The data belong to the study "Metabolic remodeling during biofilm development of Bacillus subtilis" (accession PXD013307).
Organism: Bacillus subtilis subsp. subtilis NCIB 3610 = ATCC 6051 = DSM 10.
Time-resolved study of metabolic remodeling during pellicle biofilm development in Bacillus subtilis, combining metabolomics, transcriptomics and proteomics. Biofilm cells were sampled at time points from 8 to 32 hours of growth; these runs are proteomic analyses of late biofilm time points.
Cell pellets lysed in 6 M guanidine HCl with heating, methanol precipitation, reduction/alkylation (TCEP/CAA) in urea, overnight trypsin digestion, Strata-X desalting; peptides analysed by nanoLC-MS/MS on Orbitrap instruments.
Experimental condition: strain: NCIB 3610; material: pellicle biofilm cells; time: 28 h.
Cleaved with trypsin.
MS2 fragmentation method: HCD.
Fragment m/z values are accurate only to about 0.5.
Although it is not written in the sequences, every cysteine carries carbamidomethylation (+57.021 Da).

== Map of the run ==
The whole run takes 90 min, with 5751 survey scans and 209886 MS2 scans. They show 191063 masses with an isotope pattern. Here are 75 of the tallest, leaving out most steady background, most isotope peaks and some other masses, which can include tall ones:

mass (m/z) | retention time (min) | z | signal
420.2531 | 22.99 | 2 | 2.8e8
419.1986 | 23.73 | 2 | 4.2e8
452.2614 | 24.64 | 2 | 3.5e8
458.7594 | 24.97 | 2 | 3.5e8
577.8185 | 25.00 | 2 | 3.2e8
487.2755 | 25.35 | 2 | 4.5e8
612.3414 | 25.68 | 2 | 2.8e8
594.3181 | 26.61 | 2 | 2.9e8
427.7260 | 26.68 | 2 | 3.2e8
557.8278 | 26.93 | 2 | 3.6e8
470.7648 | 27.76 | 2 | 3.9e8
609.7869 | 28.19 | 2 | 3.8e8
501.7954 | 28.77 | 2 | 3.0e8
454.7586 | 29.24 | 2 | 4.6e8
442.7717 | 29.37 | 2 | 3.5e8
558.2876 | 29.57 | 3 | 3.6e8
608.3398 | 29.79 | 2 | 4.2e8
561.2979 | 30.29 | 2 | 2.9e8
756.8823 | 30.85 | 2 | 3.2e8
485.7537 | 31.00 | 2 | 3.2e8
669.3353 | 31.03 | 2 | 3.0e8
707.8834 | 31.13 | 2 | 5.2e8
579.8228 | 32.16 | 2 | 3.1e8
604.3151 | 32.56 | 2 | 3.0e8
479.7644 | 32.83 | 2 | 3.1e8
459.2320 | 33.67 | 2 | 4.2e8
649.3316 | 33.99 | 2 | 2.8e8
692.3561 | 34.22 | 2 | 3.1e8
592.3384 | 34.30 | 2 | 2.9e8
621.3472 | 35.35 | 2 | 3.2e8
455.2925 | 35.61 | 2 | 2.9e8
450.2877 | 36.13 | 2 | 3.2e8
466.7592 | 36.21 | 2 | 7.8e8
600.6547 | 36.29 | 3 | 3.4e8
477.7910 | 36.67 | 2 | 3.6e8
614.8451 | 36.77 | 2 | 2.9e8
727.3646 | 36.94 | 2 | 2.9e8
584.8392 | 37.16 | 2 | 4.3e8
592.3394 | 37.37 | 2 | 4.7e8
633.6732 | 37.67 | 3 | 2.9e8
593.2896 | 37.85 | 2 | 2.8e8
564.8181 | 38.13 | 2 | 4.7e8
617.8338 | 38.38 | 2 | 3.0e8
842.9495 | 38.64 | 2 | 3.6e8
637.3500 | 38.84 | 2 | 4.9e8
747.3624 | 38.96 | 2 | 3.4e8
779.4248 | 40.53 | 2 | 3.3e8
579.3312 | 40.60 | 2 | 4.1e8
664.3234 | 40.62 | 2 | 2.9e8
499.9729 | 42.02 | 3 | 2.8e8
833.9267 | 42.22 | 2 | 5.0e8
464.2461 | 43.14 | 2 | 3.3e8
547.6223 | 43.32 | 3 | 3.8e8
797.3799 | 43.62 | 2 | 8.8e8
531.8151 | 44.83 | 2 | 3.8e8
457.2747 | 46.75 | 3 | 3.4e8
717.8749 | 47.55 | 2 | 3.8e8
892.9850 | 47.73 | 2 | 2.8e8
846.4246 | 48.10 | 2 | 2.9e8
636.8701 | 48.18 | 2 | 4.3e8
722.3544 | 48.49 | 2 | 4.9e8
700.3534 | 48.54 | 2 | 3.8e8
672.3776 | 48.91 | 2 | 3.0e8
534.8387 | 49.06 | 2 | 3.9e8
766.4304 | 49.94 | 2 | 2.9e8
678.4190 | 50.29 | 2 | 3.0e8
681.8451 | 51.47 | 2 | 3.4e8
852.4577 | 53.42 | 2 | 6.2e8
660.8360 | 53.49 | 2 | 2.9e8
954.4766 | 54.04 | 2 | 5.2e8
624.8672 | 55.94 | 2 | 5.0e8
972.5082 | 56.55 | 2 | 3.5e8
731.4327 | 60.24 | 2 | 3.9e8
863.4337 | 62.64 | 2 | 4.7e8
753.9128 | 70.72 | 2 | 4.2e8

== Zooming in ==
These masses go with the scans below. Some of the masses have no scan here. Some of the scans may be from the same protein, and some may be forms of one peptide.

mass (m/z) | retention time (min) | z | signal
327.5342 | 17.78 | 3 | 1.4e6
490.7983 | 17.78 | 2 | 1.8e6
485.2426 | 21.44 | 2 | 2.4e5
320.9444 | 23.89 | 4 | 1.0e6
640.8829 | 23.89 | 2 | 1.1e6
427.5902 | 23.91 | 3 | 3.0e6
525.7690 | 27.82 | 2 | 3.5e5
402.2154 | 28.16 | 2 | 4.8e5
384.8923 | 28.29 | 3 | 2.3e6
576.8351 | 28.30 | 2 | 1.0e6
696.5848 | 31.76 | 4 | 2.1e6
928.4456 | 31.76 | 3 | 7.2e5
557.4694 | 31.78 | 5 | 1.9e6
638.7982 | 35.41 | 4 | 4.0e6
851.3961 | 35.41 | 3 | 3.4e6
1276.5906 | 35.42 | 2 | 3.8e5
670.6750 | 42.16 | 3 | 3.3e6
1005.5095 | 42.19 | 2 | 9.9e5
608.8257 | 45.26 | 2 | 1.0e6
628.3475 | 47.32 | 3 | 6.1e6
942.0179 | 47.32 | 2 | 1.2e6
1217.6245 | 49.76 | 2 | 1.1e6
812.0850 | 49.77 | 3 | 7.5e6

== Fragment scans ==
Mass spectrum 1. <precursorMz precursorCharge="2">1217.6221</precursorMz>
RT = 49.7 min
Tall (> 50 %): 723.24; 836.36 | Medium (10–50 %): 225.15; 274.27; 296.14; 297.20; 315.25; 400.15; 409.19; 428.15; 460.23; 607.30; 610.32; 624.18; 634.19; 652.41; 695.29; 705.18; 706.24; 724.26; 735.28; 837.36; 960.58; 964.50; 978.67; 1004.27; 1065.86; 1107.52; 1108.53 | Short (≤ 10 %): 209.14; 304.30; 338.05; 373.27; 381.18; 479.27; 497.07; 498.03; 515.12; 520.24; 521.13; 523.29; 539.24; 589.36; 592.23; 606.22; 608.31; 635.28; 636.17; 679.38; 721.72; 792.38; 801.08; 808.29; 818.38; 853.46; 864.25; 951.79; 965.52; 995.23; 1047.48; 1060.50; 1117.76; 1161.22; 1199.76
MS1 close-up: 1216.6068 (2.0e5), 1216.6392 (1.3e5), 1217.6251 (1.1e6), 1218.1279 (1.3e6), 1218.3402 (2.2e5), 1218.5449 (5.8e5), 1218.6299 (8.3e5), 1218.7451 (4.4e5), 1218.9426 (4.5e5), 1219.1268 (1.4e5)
Identified fragments:
y2 +VR 274.27
y3 +V 373.27
y4 +S 460.23
y5 +F 607.30
y6 +Q 735.28
y7 +E 864.25
y8 +N 978.67
y9 +E 1107.52
y16^2 960.58
y17^2 +S 1004.27
y18^2 +I 1060.50
y19^2 +N 1117.76
y20^2 +S 1161.22
b3 +LSN 315.25
b4 +I 428.15
b5 +S 515.12
b6 +H 652.41
b7 +A 723.24
b8 +I 836.36
b9 +Q 964.50
y5-18 589.36
b5-18 497.07
b6-18 634.19
b7-18 705.18
b7-17 706.24
b8-18 818.38
b10-18 1047.48
a4 400.15
a6 624.18
a7 695.29
b7 isotope 724.26
b8 isotope 837.36
b9 isotope 965.52
y9 isotope 1108.53
Suggested sequence: LSNISHAIQTYVENEQFSVVR
Confidence: secure
Protein: Methionine aminopeptidase 1 (map, P19994)

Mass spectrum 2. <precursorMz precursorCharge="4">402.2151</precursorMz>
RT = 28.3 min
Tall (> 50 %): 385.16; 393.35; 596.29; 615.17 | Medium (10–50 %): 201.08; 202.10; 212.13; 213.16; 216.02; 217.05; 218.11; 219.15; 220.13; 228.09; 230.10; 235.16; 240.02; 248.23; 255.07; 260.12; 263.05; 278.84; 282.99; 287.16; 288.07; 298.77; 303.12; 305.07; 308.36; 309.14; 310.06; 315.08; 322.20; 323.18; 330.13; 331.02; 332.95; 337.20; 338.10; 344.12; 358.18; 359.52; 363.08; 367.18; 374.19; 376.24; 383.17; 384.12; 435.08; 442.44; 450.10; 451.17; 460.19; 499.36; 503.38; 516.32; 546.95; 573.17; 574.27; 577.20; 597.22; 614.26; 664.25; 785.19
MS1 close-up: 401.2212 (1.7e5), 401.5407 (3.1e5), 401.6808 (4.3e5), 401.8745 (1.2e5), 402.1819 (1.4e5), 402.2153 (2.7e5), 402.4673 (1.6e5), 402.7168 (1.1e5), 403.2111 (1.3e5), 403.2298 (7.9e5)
Identified fragments:
y3 +LAK 331.02
y5 +NE 574.27
y9^2 516.32
b2 +DT 217.05
Suggested sequence: DTSALSLSEKNELAK
Confidence: uncertain
Protein: Protein EcsC (ecsC, P55341), if the peptide is right

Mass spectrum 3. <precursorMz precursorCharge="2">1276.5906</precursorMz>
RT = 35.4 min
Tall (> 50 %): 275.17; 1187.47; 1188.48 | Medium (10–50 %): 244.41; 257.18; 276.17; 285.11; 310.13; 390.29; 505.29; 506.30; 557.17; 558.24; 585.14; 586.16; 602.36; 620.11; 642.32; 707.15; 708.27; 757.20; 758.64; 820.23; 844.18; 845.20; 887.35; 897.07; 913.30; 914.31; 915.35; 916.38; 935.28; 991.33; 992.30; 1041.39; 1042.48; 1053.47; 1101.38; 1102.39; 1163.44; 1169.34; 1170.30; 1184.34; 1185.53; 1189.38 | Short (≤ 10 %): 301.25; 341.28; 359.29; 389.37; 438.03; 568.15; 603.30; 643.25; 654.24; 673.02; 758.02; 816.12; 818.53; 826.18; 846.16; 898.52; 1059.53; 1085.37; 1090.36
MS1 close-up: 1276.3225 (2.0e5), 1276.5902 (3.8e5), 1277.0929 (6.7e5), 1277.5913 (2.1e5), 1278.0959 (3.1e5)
Identified fragments:
y2 +KK 275.17
y3 +D 390.29
y4 +D 505.29
y5 +D 620.11
y6 +S 707.15
y7 +I 820.23
y9 +GN 991.33
y10 +V 1090.36
y11 +P 1187.47
y16^2 898.52
y19^2 +HGD 1053.47
y21^2 +GY 1163.44
b3 +LNG 285.11
b5 +YH 585.14
b6 +G 642.32
b7 +D 757.20
b8 +S 844.18
b9 +A 915.35
b10 +W 1101.38
b5-17 568.15
b8-18 826.18
b11-18 1184.34
a5 557.17
a8 816.12
a9 887.35
y2-18 or a3 257.18
b5 isotope 586.16
y6 isotope 708.27
b7 isotope 758.02
y9 isotope 992.30
b10 isotope 1102.39
y11 isotope 1188.48
Suggested sequence: LNGYHGDSAWTYPVGNISDDDKK
Confidence: secure
Protein: Methionine aminopeptidase 1 (map, P19994)

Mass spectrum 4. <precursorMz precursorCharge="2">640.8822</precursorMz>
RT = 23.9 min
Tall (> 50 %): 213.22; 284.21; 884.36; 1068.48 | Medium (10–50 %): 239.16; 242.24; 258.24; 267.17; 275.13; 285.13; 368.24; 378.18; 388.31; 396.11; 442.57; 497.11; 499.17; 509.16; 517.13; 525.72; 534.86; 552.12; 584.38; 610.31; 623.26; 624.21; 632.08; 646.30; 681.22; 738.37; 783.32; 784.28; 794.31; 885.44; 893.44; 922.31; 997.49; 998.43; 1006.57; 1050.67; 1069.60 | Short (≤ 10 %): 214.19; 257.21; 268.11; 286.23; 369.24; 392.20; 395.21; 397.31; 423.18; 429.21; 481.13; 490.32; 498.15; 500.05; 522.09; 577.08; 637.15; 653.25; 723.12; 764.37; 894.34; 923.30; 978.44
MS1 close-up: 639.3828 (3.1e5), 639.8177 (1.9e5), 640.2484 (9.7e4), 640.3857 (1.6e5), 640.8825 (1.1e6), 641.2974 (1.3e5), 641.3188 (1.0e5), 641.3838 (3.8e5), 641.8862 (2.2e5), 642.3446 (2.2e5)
Identified fragments:
y2 +KK 275.13
y3 +L 388.31
y4 +E 517.13
y5 +E 646.30
y6 +H 783.32
y6^2 392.20
y7 +T 884.36
y8 +L 997.49
y9 +A 1068.48
y9^2 534.86
y10^2 +V 584.38
b2 +IV 213.22
b3 +A 284.21
b7 764.37
b8 +E 893.44
b9 +L 1006.57
y2-18 257.21
y8-18^2 490.32
a9 978.44
y4-18 or y8^2 499.17
precursor-18^2 632.08
y6 isotope 784.28
y7 isotope 885.44
b8 isotope 894.34
y8 isotope 998.43
y9 isotope 1069.60
Suggested sequence: IVALTHEELKK
Confidence: secure
Protein: Methionine aminopeptidase 1 (map, P19994)

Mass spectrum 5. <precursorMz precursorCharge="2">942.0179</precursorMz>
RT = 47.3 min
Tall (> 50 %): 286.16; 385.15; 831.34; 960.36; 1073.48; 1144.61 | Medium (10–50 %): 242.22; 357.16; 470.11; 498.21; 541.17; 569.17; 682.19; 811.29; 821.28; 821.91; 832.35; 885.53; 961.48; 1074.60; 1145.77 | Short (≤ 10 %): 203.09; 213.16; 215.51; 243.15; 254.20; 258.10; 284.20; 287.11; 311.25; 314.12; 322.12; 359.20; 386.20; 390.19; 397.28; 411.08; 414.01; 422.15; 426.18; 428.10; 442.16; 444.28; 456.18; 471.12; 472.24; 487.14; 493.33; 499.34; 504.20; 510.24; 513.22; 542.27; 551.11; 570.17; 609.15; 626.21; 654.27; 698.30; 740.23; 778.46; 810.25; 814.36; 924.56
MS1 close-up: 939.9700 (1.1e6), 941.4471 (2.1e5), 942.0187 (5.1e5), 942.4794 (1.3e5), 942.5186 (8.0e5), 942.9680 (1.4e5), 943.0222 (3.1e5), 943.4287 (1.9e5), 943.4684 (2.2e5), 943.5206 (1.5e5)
Identified fragments:
y4 390.19
y5 +N 504.20
y8 +PMV 831.34
y9 +E 960.36
y10 +I 1073.48
y11 +A 1144.61
y16^2 821.28
y17^2 +K 885.53
b2 +LK 242.22
b6 626.21
b8 +LA 810.25
y5-17 487.14
y8-17 814.36
b3-17 322.12
b5-17 510.24
b6-17 609.15
a3 311.25
y8 isotope 832.35
y9 isotope 961.48
y10 isotope 1074.60
y11 isotope 1145.77
Suggested sequence: LKPGMVLAIEPMVNAGSR
Confidence: secure
Protein: Methionine aminopeptidase 1 (map, P19994)

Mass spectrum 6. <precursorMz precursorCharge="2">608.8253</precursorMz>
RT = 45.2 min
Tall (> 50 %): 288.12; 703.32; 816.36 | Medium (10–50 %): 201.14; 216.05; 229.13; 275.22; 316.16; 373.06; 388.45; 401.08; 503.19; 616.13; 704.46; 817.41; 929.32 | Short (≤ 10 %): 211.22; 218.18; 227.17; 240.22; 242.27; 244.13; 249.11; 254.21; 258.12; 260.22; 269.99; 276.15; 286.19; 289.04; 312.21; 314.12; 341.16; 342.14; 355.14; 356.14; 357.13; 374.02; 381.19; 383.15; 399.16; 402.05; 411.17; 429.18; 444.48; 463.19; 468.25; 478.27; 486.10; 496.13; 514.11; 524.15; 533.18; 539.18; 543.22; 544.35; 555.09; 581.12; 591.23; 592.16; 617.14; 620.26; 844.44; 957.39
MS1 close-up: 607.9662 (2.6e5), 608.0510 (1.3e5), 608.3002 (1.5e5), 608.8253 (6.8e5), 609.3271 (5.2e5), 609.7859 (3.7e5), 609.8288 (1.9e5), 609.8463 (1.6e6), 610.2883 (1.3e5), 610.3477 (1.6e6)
Identified fragments:
y2 +AK 218.18
y3 +G 275.22
y4 +I 388.45
y5 +D 503.19
y6 +I 616.13
y7 +S 703.32
y8 +I 816.36
y9 +I 929.32
b3 +DGD 288.12
b4 +I 401.08
b5 +I 514.11
y2-17 201.14
y3-17 258.12
b3-18 269.99
b4-18 383.15
b5-18 496.13
a4 373.06
b4 isotope 402.05
y6 isotope 617.14
y7 isotope 704.46
y8 isotope 817.41
Suggested sequence: DGDIISIDIGAK
Confidence: secure
Protein: Methionine aminopeptidase 1 (map, P19994)

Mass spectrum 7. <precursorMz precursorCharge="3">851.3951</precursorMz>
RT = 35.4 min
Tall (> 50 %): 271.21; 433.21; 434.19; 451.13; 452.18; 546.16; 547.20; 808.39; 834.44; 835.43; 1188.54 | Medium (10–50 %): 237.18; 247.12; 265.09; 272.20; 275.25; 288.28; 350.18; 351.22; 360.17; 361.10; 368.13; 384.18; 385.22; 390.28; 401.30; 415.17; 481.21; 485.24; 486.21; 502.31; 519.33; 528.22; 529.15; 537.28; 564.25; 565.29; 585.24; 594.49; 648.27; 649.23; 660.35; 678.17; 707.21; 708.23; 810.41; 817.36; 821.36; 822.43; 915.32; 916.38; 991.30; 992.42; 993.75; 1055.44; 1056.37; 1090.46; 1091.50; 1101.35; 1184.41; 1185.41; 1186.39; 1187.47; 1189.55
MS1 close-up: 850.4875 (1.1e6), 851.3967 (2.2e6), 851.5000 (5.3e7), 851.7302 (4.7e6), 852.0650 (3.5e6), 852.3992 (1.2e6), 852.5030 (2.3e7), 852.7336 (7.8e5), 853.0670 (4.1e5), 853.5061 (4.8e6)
Same neutral mass as scan 3, at another charge and at about the same time. The peaks in common include scan 3's b9, b10, y2, y3, y6, y9, y10 and y11.
Identified fragments:
y2 +KK 275.25
y3 +D 390.28
y6 +SDD 707.21
y9 +GNI 991.30
y10 +V 1090.46
y11 +P 1187.47
y11^2 594.49
y12^3 +Y 451.13
b5 585.24
b9 915.32
b10 +W 1101.35
b11-18 1184.41
y6 isotope 708.23
Suggested sequence: LNGYHGDSAWTYPVGNISDDDKK
Confidence: probable
Protein: Methionine aminopeptidase 1 (map, P19994)

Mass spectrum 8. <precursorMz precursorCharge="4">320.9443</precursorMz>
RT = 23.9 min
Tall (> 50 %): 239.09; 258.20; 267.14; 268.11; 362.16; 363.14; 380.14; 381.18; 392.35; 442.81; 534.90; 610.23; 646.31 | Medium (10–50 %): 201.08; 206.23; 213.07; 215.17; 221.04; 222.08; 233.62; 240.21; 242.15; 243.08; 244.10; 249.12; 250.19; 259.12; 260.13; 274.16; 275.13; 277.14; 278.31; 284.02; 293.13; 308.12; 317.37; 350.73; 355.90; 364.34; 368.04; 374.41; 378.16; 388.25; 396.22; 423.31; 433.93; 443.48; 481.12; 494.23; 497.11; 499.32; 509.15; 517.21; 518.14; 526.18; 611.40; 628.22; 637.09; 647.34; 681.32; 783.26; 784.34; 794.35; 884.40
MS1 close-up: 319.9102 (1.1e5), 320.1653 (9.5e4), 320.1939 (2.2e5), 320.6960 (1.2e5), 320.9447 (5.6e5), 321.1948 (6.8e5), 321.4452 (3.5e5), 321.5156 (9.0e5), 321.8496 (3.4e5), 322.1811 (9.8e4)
The same neutral mass as scan 4, at another charge and at about the same time. Recurring here: scan 4's y2, y3, y4, y5, y6, y6^2, y7 and y9^2.
Identified fragments:
y2 +KK 275.13
y3 +L 388.25
y4 +E 517.21
y5 +E 646.31
y6 +H 783.26
y6^2 392.35
y7 +T 884.40
y7^2 442.81
y8^2 +L 499.32
y9^2 +A 534.90
b2 +IV 213.07
b3 +A 284.02
y5 isotope 647.34
y6 isotope 784.34
Suggested sequence: IVALTHEELKK
Confidence: secure
Protein: Methionine aminopeptidase 1 (map, P19994)

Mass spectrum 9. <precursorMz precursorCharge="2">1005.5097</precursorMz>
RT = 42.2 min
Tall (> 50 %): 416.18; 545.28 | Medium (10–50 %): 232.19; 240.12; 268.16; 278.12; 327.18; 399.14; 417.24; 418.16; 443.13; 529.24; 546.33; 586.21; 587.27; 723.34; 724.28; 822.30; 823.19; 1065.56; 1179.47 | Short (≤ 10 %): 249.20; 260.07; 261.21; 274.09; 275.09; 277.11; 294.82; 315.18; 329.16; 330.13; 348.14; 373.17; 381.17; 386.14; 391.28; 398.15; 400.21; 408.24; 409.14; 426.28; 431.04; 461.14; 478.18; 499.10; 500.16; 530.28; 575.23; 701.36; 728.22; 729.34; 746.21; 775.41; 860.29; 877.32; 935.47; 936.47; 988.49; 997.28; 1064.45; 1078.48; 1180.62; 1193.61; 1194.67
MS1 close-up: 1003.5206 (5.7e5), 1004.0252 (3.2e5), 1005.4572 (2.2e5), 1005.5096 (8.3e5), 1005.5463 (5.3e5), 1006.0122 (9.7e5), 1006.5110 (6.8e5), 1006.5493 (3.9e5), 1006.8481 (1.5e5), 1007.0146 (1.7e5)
Identified fragments:
y4 416.18
y5 +I 529.24
y7 +HG 723.34
y8 +V 822.30
y9 +L 935.47
y10 +E 1064.45
y11 +E 1193.61
b4 418.16
y4-18 398.15
y4-17 399.14
b3-18 240.12
b5-18 499.10
y6 or b6-18 586.21
y4 isotope 417.24
y5 isotope 530.28
y7 isotope 724.28
Suggested sequence: GSICVSVNEELVHGIPGSR
Confidence: secure
Protein: Methionine aminopeptidase 1 (map, P19994)

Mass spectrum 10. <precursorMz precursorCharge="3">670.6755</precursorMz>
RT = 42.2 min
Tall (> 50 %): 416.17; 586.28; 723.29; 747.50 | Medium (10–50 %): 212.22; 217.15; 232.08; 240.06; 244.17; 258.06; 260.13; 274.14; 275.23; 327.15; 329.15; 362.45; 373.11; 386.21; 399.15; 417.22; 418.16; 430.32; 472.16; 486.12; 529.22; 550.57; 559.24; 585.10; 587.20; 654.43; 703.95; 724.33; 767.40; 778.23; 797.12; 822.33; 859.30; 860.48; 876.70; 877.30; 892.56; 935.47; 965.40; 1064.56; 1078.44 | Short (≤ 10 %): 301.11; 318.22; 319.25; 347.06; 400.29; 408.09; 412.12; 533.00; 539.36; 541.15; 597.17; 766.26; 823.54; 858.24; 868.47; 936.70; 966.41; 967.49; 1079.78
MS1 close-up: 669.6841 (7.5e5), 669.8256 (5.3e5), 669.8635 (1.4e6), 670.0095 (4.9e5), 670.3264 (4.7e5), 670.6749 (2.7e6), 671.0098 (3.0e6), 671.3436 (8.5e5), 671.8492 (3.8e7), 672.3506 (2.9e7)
The same neutral mass as scan 9, in a different charge state and at about the same time. Recurring here: scan 9's y4, y5, y7, y8, y9 and y10.
Identified fragments:
y4 416.17
y5 +I 529.22
y6 +G 586.28
y7 +H 723.29
y8 +V 822.33
y9 +L 935.47
y10 +E 1064.56
y10^2 533.00
y11^2 +E 597.17
y12^2 +N 654.43
y14^2 +SV 747.50
y15^2 +V 797.12
b3 +GSI 258.06
y3-18 301.11
y4-17 399.15
b3-18 240.06
y13^2 or b13-18^2 703.95
y4 isotope 417.22
y6 isotope 587.20
y7 isotope 724.33
Suggested sequence: GSICVSVNEELVHGIPGSR
Confidence: secure
Protein: Methionine aminopeptidase 1 (map, P19994)

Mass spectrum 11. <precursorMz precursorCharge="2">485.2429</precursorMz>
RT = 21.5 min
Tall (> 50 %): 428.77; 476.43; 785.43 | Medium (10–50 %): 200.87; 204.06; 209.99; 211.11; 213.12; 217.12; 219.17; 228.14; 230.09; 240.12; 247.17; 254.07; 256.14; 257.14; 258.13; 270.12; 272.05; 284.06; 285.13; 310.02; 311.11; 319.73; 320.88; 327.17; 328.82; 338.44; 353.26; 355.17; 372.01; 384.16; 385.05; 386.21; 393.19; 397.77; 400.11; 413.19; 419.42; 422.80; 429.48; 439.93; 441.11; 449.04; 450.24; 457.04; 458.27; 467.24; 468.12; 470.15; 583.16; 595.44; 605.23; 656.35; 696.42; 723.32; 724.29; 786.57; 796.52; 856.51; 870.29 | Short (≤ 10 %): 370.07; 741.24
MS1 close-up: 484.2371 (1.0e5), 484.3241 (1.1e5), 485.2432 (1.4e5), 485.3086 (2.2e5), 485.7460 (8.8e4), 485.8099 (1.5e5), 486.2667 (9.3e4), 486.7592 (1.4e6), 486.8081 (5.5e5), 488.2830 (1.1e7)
Identified fragments:
y3 +EYR 467.24
y4 +Q 595.44
y5 +Q 723.32
y6 +F 870.29
b2 +VF 247.17
a2 219.17
precursor-18^2 476.43
y5 isotope 724.29
Suggested sequence: VFQQEYR
Confidence: favoured
Protein: Protein EcsC (ecsC, P55341), if the peptide is right

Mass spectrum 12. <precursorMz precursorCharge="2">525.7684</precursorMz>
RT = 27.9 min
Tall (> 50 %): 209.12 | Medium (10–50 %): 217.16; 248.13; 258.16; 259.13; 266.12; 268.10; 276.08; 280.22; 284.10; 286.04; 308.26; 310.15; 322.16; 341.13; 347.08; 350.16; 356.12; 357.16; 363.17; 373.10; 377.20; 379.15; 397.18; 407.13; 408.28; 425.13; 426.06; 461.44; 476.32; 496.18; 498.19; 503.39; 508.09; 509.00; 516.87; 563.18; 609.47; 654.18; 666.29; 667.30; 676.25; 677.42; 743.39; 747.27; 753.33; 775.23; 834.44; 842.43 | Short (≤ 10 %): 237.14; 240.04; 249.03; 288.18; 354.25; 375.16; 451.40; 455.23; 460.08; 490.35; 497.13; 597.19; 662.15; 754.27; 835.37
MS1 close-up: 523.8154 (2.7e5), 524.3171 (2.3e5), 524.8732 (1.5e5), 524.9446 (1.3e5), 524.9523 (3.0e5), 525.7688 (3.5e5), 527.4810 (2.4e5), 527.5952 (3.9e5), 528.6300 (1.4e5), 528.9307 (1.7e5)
Identified fragments:
y3 +SEK 363.17
y4 +L 476.32
y5 +S 563.18
y6 +L 676.25
y7 +A 747.27
y8 +S 834.44
b2 +DT 217.16
b4 +SA 375.16
b8 775.23
b3-18 286.04
a4 347.08
y2 or a3 276.08
precursor-18^2 516.87
y6 isotope 677.42
y8 isotope 835.37
Suggested sequence: DTSALSLSEK
Confidence: secure
Protein: Protein EcsC (ecsC, P55341)

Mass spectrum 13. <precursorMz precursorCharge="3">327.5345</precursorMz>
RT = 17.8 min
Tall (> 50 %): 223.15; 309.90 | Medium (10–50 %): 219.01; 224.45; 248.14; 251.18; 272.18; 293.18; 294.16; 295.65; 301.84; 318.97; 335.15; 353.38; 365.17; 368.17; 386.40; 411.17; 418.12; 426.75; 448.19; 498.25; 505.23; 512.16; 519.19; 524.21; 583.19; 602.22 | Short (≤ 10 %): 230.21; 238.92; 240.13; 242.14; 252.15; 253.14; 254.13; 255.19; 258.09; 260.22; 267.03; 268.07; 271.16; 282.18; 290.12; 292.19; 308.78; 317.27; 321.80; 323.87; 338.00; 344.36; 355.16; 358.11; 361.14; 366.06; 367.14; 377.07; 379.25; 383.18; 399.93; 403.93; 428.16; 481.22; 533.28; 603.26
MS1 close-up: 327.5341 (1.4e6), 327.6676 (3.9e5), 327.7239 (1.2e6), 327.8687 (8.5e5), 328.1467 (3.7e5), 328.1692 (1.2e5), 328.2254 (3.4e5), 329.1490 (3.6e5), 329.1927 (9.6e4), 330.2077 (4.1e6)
Identified fragments:
y2 +TK 248.14
y3 +S 335.15
y4 +I 448.19
y5 +G 505.23
y6 +P 602.22
y6^2 301.84
b2 +HI 251.18
b3 +K 379.25
b5 +PG 533.28
b6^2 +I 323.87
b7^2 +S 367.14
b3-18 361.14
a2 223.15
precursor-18^3 321.80
y6 isotope 603.26
Suggested sequence: HIKPGISTK
Confidence: secure
Protein: Methionine aminopeptidase 1 (map, P19994)

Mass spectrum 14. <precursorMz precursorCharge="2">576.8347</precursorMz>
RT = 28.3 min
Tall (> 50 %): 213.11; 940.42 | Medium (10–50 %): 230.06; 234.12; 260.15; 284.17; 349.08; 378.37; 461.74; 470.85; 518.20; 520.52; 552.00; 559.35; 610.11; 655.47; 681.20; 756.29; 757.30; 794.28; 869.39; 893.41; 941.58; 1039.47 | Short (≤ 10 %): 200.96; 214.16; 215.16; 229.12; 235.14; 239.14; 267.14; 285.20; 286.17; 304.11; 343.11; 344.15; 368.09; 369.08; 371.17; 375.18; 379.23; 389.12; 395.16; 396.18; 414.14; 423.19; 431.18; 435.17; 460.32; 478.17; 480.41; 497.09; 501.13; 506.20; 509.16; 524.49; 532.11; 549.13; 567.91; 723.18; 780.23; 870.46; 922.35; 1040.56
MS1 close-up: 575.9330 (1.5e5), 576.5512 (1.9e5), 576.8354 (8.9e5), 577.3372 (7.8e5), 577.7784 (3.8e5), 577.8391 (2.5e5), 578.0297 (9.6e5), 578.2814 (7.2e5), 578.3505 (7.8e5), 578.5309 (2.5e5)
Compared with scan 8, the neutral mass is about 128.09 Da lighter. The peaks in common include scan 8's b2 and b3. Shifted by that mass, divided by the ion's charge: that scan's y3 to 260.15 (y2 here), y4 to 389.12 (y3 here), y5 to 518.20 (y4 here), y7 to 756.29 (y6 here), y8^2 to 435.17 (y7^2 here).
Identified fragments:
y2 +LK 260.15
y3 +E 389.12
y4 +E 518.20
y6 +TH 756.29
y7 +L 869.39
y7^2 435.17
y8 +A 940.42
y8^2 470.85
y9 +V 1039.47
y9^2 520.52
b2 +IV 213.11
b3 +A 284.17
b8 893.41
y3-18 371.17
y4-17 501.13
y8-18 922.35
y8-18^2 461.74
b3-17 267.14
precursor-18^2 567.91
y6 isotope 757.30
y7 isotope 870.46
y8 isotope 941.58
y9 isotope 1040.56
Suggested sequence: IVALTHEELK
Confidence: secure
Protein: Methionine aminopeptidase 1 (map, P19994)

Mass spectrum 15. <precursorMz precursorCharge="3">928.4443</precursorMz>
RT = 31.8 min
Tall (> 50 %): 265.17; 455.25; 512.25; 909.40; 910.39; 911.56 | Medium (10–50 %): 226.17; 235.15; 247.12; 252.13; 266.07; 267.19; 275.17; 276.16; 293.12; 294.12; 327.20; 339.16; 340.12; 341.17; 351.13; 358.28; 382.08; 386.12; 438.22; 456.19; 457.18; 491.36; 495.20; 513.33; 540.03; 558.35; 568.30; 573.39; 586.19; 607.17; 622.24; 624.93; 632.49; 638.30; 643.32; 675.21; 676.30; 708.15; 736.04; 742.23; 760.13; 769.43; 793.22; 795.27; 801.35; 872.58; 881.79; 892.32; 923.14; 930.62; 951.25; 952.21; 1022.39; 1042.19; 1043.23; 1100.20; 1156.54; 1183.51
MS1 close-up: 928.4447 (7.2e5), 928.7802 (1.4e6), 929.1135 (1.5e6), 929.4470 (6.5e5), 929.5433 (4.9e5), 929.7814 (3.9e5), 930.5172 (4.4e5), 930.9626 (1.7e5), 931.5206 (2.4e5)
Identified fragments:
y3 +PNK 358.28
y4 +P 455.25
y5 +G 512.25
y6 +Y 675.21
y8 +PH 909.40
y9 +I 1022.39
b2 +EY 293.12
b5 +VGH 586.19
b6 +G 643.32
b7 +V 742.23
y3-17 341.17
y4-17 438.22
y5-17 495.20
b2-18 275.17
b5-18 568.30
b16-18^2 872.58
a2 265.17
y4 isotope 456.19
y5 isotope 513.33
y6 isotope 676.30
Suggested sequence: EYVGHGVGQDLHEDPQIPHYGPPNK
Confidence: probable
Protein: Methionine aminopeptidase 1 (map, P19994)

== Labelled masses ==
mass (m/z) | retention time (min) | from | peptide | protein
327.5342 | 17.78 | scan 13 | HIKPGISTK | map
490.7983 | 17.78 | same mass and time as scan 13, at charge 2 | HIKPGISTK | map
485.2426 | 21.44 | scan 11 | VFQQEYR (uncertain) | ecsC, if the peptide is right
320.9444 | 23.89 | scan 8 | IVALTHEELKK | map
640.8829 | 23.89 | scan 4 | IVALTHEELKK | map
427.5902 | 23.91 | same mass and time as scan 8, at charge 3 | IVALTHEELKK | map
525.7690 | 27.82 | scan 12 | DTSALSLSEK | ecsC
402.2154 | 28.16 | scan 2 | DTSALSLSEKNELAK (only a guess) | ecsC, if the peptide is right
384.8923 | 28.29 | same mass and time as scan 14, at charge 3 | IVALTHEELK | map
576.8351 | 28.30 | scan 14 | IVALTHEELK | map
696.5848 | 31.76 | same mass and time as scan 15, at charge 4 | EYVGHGVGQDLHEDPQIPHYGPPNK | map
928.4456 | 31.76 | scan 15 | EYVGHGVGQDLHEDPQIPHYGPPNK | map
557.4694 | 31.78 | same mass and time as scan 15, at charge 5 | EYVGHGVGQDLHEDPQIPHYGPPNK | map
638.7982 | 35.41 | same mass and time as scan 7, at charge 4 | LNGYHGDSAWTYPVGNISDDDKK | map
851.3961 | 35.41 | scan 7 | LNGYHGDSAWTYPVGNISDDDKK | map
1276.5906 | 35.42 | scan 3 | LNGYHGDSAWTYPVGNISDDDKK | map
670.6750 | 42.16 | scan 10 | GSICVSVNEELVHGIPGSR | map
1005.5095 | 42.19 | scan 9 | GSICVSVNEELVHGIPGSR | map
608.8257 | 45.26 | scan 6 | DGDIISIDIGAK | map
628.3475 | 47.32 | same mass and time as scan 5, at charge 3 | LKPGMVLAIEPMVNAGSR | map
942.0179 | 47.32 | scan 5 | LKPGMVLAIEPMVNAGSR | map
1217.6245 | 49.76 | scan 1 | LSNISHAIQTYVENEQFSVVR | map
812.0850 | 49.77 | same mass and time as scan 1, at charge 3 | LSNISHAIQTYVENEQFSVVR | map

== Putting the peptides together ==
- Scans 1, 3, 4, 5, 6, 7, 8, 9, 10, 13, 14 and 15: 9 peptides of Methionine aminopeptidase 1 (map, P19994). These scans cover residues 19-38, 65-83, 87-121, 143-188 and 192-209 of its 248 residues.